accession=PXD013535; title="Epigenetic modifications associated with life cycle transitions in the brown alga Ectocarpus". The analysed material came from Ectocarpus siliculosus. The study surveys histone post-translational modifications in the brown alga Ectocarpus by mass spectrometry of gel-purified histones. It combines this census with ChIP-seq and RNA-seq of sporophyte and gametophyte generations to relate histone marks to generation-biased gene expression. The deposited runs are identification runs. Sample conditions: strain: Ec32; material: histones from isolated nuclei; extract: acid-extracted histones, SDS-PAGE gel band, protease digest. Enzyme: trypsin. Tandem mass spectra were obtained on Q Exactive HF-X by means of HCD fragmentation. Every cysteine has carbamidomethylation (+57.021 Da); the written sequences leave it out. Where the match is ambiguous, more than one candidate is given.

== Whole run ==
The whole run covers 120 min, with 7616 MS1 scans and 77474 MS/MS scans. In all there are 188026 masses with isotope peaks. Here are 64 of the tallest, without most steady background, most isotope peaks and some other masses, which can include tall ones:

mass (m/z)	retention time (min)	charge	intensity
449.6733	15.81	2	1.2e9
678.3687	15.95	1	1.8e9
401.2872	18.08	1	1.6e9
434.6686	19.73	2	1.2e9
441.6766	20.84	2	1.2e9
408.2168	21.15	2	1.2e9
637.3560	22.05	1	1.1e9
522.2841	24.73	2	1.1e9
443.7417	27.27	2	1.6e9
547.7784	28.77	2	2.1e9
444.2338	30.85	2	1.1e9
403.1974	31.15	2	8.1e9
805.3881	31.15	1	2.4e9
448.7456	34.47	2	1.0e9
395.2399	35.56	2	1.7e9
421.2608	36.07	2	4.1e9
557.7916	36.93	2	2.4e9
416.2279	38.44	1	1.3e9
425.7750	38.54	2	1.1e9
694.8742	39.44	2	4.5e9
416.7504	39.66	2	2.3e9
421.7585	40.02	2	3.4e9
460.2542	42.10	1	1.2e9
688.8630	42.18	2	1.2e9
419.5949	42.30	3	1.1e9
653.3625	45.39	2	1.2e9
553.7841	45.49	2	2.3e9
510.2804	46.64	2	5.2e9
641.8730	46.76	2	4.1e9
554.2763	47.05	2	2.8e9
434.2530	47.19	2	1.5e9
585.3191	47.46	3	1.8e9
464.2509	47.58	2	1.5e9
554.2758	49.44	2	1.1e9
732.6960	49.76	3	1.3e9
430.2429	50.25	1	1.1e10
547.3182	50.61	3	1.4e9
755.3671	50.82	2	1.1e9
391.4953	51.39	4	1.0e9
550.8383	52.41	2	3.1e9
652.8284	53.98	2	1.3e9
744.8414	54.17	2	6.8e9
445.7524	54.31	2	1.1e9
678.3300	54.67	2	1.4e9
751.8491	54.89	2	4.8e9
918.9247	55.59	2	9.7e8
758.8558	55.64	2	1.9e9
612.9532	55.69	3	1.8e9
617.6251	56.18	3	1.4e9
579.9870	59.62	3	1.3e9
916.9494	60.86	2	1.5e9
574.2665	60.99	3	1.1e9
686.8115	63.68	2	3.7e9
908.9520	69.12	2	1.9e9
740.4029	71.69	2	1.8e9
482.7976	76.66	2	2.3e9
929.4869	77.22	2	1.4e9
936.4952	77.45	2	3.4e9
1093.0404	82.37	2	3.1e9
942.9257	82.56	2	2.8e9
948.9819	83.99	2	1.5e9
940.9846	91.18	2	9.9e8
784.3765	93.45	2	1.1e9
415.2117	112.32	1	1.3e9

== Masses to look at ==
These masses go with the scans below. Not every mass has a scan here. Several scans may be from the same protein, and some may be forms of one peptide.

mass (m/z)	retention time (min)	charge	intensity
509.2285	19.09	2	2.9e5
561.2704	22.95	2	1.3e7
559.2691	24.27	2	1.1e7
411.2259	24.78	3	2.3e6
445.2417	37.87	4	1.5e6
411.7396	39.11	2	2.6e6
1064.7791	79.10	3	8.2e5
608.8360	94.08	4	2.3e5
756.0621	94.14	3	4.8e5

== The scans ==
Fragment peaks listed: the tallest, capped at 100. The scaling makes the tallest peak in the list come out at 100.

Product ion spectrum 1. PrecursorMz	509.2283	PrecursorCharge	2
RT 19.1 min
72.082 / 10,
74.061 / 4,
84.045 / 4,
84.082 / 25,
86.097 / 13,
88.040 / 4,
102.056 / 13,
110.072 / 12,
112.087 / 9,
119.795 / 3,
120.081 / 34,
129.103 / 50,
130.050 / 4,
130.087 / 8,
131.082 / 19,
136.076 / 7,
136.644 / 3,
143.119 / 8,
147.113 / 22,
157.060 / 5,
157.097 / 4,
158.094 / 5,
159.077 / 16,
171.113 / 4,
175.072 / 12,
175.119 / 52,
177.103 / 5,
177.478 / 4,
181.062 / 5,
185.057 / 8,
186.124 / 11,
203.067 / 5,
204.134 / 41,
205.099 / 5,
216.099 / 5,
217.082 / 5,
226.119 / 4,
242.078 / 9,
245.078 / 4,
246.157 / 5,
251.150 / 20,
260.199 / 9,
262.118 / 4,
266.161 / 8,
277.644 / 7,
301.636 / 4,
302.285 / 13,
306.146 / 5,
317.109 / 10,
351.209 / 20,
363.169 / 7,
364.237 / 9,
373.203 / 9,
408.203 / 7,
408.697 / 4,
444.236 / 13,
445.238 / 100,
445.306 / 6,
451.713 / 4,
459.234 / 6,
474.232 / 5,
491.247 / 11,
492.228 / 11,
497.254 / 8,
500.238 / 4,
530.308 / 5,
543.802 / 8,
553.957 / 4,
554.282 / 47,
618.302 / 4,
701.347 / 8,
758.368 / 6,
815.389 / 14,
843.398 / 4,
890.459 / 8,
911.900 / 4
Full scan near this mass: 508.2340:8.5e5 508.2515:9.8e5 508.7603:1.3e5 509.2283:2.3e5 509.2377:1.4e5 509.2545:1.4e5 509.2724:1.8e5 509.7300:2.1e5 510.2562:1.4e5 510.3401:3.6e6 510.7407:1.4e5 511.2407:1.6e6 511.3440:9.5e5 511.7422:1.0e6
Candidates:
- DSGGFGGGHAR | firm
Source protein: Secondary thiamine-phosphate synthase enzyme (Esi_0301_0009, D8LKN8)
Peaks accounted for: 175.12 -> y(1)+, 246.16 -> y(2)+, 497.25 -> y(5)+, 554.28 -> y(6)+, 277.64 -> y(6)++, 701.35 -> y(7)+, 758.37 -> y(8)+, 815.39 -> y(9)+, 408.20 -> y(9)++, 451.71 -> y(10)++, 203.07 -> b(2)+, 317.11 -> b(4)+, 158.09 -> y(1)-NH3+, 185.06 -> b(2)-H2O+, 242.08 -> b(3)-H2O+, 88.04 -> a(1)+, 175.07 -> a(2)+, 262.12 -> int(GGF), 110.07 -> Imm-H, 112.09 -> Imm-R-NH3, 120.08 -> Imm-F

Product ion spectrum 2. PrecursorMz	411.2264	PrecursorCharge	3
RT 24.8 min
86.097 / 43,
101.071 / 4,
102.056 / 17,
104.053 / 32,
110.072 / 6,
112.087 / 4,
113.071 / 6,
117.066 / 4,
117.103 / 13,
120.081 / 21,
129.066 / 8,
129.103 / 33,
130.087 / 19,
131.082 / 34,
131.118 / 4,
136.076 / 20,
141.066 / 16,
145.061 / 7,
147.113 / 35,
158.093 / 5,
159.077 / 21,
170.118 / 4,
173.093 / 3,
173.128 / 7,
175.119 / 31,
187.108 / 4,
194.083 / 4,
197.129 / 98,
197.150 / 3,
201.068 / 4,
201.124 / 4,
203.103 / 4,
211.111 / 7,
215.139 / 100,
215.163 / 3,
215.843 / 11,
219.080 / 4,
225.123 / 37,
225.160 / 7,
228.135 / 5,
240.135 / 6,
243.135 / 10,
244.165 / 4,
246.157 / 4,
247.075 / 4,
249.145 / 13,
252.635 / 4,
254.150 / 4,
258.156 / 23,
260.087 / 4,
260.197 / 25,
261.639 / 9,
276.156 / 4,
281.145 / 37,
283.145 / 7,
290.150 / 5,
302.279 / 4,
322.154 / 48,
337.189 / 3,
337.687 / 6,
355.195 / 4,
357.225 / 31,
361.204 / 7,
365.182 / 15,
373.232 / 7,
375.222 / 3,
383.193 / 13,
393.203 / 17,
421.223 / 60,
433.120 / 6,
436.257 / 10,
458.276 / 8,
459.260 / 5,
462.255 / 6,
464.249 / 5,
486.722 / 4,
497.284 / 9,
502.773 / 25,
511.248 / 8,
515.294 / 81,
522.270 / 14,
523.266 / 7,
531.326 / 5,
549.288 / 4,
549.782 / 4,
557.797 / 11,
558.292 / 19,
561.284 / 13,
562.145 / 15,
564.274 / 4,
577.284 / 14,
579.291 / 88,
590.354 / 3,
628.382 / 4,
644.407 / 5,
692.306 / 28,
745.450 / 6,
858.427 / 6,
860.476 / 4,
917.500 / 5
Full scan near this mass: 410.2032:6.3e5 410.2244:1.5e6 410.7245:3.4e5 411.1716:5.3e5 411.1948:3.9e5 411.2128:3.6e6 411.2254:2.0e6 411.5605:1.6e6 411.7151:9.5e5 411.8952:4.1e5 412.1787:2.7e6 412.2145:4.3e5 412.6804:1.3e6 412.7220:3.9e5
Candidates: none found

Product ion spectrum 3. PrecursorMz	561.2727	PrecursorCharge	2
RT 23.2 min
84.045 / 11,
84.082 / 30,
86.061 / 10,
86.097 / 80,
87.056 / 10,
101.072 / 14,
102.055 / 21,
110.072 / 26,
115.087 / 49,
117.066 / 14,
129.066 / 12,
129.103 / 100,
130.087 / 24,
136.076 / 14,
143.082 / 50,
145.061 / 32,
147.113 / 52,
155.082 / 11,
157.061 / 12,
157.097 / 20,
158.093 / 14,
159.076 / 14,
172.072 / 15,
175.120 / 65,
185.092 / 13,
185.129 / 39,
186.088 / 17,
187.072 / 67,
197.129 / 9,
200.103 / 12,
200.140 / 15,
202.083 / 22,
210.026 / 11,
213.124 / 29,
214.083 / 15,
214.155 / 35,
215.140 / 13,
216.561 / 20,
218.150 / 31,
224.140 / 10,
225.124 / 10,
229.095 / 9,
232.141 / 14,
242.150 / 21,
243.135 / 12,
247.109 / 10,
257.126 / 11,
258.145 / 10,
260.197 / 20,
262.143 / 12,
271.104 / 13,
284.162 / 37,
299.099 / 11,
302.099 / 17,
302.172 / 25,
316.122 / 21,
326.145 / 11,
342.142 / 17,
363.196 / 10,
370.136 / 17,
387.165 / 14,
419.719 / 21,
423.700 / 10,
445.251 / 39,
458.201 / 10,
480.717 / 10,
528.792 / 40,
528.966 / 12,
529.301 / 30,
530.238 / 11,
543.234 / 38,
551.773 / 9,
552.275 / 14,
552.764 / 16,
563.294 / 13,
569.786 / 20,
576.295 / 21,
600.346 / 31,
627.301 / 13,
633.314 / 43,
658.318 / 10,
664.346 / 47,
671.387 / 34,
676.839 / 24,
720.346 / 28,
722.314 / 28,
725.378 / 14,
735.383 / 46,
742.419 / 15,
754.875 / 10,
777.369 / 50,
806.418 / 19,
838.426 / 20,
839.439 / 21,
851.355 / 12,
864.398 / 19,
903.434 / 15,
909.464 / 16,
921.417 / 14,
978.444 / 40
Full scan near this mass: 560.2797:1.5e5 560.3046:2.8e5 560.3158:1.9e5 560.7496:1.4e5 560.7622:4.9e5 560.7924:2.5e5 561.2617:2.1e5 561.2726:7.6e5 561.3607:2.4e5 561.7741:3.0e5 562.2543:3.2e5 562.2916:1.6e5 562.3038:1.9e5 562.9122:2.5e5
Candidates:
- SGGNAATM[Oxidation]QLR | firm
Source protein: Heat shock protein 40 like protein/ DnaJ domain containing protein (Esi_0189_0058, D7FPG7)
Peaks accounted for: 175.12 -> y(1)+, 563.29 -> y(4)+, 664.35 -> y(5)+, 735.38 -> y(6)+, 806.42 -> y(7)+, 145.06 -> b(2)+, 202.08 -> b(3)+, 316.12 -> b(4)+, 387.17 -> b(5)+, 458.20 -> b(6)+, 158.09 -> y(1)-NH3+, 600.35 -> y(5)-CH4SO+, 671.39 -> y(6)-CH4SO+, 742.42 -> y(7)-CH4SO+, 903.43 -> y(8)-NH3+, 299.10 -> b(4)-NH3+, 370.14 -> b(5)-NH3+, 117.07 -> a(2)+, 552.28 -> precursor-H2O++, 552.76 -> precursor-NH3++, 229.10 -> int(GGN), 257.13 -> int(NAA), 84.05 -> Imm-Q-NH3, 86.10 -> Imm-L/I, 87.06 -> Imm-N, 101.07 -> Imm-Q

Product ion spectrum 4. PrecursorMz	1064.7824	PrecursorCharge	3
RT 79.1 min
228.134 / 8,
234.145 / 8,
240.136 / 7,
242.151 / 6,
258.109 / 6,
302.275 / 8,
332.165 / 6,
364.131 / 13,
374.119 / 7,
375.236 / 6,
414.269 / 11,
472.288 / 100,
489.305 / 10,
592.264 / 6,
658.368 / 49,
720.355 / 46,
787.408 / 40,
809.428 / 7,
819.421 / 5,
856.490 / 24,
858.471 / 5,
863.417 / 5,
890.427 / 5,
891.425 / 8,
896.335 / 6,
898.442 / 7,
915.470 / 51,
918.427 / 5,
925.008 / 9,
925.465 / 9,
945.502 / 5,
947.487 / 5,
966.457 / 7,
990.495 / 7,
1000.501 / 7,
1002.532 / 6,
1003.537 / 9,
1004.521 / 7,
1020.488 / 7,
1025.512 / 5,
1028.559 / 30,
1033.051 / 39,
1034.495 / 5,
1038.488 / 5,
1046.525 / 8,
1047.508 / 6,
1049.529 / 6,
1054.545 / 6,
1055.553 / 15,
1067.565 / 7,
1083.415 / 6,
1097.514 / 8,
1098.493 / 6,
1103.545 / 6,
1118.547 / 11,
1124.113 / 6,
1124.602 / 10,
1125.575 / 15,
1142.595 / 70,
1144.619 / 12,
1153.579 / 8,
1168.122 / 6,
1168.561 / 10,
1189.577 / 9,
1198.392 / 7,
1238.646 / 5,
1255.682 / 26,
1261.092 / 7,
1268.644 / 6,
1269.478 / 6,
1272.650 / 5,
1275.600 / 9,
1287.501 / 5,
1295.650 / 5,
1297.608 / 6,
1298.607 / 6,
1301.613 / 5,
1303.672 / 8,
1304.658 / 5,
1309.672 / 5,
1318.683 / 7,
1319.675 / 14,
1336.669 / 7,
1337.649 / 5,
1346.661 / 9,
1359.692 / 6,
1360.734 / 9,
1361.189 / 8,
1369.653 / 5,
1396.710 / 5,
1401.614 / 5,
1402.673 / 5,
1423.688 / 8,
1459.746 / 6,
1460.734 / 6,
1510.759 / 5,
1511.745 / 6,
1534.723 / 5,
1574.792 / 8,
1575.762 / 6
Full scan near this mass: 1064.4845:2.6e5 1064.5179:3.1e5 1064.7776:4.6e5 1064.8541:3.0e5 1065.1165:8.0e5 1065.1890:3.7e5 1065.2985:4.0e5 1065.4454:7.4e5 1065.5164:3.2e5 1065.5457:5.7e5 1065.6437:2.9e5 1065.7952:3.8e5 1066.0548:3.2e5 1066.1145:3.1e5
Candidates: no reliable match

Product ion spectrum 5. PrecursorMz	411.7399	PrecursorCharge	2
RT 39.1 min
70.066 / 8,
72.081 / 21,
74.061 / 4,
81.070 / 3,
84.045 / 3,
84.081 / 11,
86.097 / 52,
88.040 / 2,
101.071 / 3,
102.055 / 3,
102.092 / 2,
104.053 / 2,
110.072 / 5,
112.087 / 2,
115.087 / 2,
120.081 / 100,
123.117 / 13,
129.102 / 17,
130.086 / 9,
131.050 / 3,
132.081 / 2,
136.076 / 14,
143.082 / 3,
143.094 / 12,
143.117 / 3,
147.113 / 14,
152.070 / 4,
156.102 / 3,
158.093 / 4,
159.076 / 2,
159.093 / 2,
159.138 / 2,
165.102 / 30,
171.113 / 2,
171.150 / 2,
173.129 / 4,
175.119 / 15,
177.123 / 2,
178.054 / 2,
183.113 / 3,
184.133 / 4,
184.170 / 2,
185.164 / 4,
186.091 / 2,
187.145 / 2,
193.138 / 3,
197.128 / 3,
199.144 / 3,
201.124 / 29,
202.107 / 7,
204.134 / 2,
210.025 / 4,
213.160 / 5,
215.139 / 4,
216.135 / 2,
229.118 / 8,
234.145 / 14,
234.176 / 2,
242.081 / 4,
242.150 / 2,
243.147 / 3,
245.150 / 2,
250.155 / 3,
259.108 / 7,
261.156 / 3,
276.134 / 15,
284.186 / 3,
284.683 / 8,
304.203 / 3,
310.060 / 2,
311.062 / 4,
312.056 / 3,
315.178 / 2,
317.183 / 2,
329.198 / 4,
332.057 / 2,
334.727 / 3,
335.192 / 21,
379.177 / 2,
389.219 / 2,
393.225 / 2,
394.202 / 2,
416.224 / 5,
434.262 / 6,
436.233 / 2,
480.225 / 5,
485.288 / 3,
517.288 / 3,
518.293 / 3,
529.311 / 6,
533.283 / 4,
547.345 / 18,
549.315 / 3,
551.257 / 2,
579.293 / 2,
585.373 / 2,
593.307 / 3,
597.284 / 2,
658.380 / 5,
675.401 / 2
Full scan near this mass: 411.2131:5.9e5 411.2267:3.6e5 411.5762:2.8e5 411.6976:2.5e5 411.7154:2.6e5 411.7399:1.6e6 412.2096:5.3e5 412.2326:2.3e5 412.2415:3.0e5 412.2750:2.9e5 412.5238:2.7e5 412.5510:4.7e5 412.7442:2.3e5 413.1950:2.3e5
Candidates:
- FQLVTSK | firm
Source protein: Heat shock protein 40 like protein/ DnaJ domain containing protein (Esi_0189_0058, D7FPG7)
Peaks accounted for: 147.11 -> y(1)+, 234.15 -> y(2)+, 335.19 -> y(3)+, 434.26 -> y(4)+, 547.35 -> y(5)+, 675.40 -> y(6)+, 276.13 -> b(2)+, 389.22 -> b(3)+, 129.10 -> y(1)-H2O+, 130.09 -> y(1)-NH3+, 216.14 -> y(2)-H2O+, 317.18 -> y(3)-H2O+, 658.38 -> y(6)-NH3+, 329.20 -> y(6)-H2O++, 259.11 -> b(2)-NH3+, 173.13 -> int(VT-CO), 183.11 -> int(VT-H2O), 185.16 -> int(LV-CO), 201.12 -> int(VT), 213.16 -> int(LV), 242.15 -> int(QL), 72.08 -> Imm-V, 74.06 -> Imm-T, 84.05 -> Imm-Q-NH3, 84.08 -> Imm-K-NH3, 86.10 -> Imm-L/I, 101.07 -> Imm-Q, 120.08 -> Imm-F

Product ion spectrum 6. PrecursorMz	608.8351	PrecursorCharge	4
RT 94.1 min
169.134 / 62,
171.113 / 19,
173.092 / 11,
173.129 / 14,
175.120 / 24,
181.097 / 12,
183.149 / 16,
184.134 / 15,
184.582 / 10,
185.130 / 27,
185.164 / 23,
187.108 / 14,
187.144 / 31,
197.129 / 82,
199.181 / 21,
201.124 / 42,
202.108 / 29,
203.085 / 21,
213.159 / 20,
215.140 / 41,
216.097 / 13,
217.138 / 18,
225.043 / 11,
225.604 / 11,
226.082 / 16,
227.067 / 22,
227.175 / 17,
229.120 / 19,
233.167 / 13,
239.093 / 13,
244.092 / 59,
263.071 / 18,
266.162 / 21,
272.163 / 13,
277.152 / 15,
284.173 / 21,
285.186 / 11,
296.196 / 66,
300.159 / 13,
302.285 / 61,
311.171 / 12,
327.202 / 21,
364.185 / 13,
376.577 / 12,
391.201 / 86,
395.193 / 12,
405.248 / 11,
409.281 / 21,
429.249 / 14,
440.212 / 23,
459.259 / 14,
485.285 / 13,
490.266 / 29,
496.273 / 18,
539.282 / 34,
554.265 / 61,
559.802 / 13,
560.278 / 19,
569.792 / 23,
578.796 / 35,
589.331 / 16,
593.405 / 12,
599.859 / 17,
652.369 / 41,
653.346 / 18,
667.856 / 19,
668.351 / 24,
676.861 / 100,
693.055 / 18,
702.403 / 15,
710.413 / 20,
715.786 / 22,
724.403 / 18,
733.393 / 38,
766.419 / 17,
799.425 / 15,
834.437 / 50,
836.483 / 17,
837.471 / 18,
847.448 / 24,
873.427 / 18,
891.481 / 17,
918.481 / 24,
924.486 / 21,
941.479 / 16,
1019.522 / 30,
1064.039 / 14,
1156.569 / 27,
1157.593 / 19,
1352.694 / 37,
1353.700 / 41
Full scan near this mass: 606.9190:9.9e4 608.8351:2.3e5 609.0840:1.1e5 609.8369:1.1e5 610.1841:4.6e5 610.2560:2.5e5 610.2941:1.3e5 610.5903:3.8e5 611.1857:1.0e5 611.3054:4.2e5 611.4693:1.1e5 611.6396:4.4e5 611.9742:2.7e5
Candidates:
- DQPVVLLAMLPVHTATYLWHK | firm
Source protein: Heat shock protein 40 like protein/ DnaJ domain containing protein (Esi_0189_0058, D7FPG7)
Peaks accounted for: 284.17 -> y(2)+, 847.45 -> y(6)+, 918.48 -> y(7)+, 1019.52 -> y(8)+, 1156.57 -> y(9)+, 578.80 -> y(9)++, 1352.69 -> y(11)+, 676.86 -> y(11)++, 733.39 -> y(12)++, 834.44 -> y(14)++, 244.09 -> b(2)+, 440.21 -> b(4)+, 539.28 -> b(5)+, 652.37 -> b(6)+, 836.48 -> b(8)+, 266.16 -> y(2)-H2O+, 569.79 -> y(9)-H2O++, 667.86 -> y(11)-H2O++, 668.35 -> y(11)-NH3++, 724.40 -> y(12)-H2O++, 226.08 -> b(2)-H2O+, 227.07 -> b(2)-NH3+, 216.10 -> a(2)+, 296.20 -> int(PVV), 409.28 -> int(PVVL), 429.25 -> int(LLAM), 1353.70 -> y(11)+ M+1

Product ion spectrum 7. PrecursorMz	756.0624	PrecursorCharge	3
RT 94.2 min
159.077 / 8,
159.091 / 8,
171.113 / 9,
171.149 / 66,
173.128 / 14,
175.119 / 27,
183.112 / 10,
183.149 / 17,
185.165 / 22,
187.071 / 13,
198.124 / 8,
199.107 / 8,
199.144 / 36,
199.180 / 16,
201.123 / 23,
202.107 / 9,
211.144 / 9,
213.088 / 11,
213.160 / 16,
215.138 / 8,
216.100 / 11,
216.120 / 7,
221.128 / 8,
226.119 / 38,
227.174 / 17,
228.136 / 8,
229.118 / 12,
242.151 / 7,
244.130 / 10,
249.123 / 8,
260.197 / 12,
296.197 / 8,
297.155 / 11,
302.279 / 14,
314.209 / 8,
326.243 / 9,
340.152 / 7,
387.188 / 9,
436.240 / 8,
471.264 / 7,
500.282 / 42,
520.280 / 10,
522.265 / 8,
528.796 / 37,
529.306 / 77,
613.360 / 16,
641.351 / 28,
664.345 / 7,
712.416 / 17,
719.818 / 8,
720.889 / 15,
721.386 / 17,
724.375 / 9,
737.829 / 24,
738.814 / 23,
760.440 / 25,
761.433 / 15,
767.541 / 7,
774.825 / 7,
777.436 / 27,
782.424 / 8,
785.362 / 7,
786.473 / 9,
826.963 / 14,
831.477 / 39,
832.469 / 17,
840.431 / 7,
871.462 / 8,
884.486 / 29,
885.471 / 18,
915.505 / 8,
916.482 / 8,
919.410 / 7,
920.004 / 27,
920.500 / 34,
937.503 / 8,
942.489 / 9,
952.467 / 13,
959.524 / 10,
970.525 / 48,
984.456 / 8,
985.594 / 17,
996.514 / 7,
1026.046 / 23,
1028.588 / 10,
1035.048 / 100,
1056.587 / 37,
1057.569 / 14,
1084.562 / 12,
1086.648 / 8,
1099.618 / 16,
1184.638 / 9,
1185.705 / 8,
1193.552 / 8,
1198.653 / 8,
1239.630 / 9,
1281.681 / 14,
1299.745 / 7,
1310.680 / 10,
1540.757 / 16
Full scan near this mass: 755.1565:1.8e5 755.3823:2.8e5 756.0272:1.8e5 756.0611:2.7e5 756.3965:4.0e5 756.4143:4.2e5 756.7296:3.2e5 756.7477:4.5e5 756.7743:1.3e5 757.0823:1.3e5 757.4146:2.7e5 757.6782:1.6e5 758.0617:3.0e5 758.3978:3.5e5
Candidates:
- ADEGLGELSLPGAPQAFLPVER | firm
Source protein: Uncharacterized protein (Esi_0138_0053, D7FJW8)
Peaks accounted for: 175.12 -> y(1)+, 500.28 -> y(4)+, 613.36 -> y(5)+, 760.44 -> y(6)+, 831.48 -> y(7)+, 959.52 -> y(8)+, 1056.59 -> y(9)+, 528.80 -> y(9)++, 1184.64 -> y(11)+, 1281.68 -> y(12)+, 641.35 -> y(12)++, 187.07 -> b(2)+, 785.36 -> b(8)+, 942.49 -> y(8)-NH3+, 471.26 -> y(8)-H2O++, 520.28 -> y(9)-NH3++, 159.08 -> a(2)+, 226.12 -> int(PGA), 228.14 -> int(GLG), 296.20 -> int(LSL-H2O), 297.16 -> int(APQ), 314.21 -> int(LSL), 387.19 -> int(GELS), 522.27 -> int(PGAPQA)

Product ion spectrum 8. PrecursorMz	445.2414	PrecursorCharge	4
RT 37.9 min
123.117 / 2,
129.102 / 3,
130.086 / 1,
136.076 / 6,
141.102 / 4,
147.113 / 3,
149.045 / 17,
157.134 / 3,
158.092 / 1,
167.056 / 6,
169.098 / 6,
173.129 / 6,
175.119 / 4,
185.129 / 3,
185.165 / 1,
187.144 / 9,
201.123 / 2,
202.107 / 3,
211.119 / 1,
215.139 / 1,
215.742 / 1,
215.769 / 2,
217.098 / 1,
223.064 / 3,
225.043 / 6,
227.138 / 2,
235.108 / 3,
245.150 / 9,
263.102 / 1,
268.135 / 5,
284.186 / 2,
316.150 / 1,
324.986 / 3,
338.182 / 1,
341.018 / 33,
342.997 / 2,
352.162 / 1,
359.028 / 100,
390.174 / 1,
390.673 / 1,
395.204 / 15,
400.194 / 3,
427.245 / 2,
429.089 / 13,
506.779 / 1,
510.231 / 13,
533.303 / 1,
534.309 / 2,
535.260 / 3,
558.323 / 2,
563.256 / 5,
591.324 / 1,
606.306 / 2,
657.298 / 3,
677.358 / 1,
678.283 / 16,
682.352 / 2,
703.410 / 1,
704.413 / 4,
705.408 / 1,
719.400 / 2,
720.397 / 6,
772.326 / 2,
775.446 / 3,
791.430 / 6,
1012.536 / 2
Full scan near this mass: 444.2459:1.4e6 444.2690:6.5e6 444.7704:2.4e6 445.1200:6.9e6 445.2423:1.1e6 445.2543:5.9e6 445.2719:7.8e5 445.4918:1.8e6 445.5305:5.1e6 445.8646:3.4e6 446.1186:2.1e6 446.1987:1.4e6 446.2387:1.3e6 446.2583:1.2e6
Candidates:
- TISLDVHPDKNPTAAAK | good
Source protein: Heat shock protein 40 like protein/ DnaJ domain containing protein (Esi_0189_0058, D7FPG7)
Peaks accounted for: 147.11 -> y(1)+, 558.32 -> y(6)+, 1012.54 -> y(10)+, 506.78 -> y(10)++, 338.18 -> y(10)+++, 682.35 -> y(13)++, 215.14 -> b(2)+, 129.10 -> y(1)-H2O+, 130.09 -> y(1)-NH3+, 201.12 -> y(2)-NH3+, 187.14 -> a(2)+
Further peaks fit a co-eluting peptide: ARDGYDFDGYR (3+), giving 175.12 -> y(1)+, 395.20 -> y(3)+, 400.19 -> b(4)+, 510.23 -> y(4)+, 563.26 -> b(5)+, 657.30 -> y(5)+, 678.28 -> b(6)+, 772.33 -> y(6)+

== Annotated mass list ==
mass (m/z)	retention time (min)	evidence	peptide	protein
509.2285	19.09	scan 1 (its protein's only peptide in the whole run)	DSGGFGGGHAR	Secondary thiamine-phosphate synthase enzyme (D8LKN8) (rests on one peptide)
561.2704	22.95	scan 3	SGGNAATM[Oxidation]QLR	Heat shock protein 40 like protein/ DnaJ domain containing protein (D7FPG7)
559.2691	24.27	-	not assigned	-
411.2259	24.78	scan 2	not assigned	-
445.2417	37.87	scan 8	TISLDVHPDKNPTAAAK	Heat shock protein 40 like protein/ DnaJ domain containing protein (D7FPG7)
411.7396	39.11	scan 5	FQLVTSK	Heat shock protein 40 like protein/ DnaJ domain containing protein (D7FPG7)
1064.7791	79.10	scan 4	not assigned	-
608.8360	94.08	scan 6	DQPVVLLAMLPVHTATYLWHK	Heat shock protein 40 like protein/ DnaJ domain containing protein (D7FPG7)
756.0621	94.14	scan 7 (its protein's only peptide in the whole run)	ADEGLGELSLPGAPQAFLPVER	Uncharacterized protein (D7FJW8) (rests on one peptide)

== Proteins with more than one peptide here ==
- Scans 3, 5, 6 and 8: 4 peptides of Heat shock protein 40 like protein/ DnaJ domain containing protein (Esi_0189_0058, D7FPG7). These scans cover residues 66-82, 174-184 and 249-276 of its 367 residues.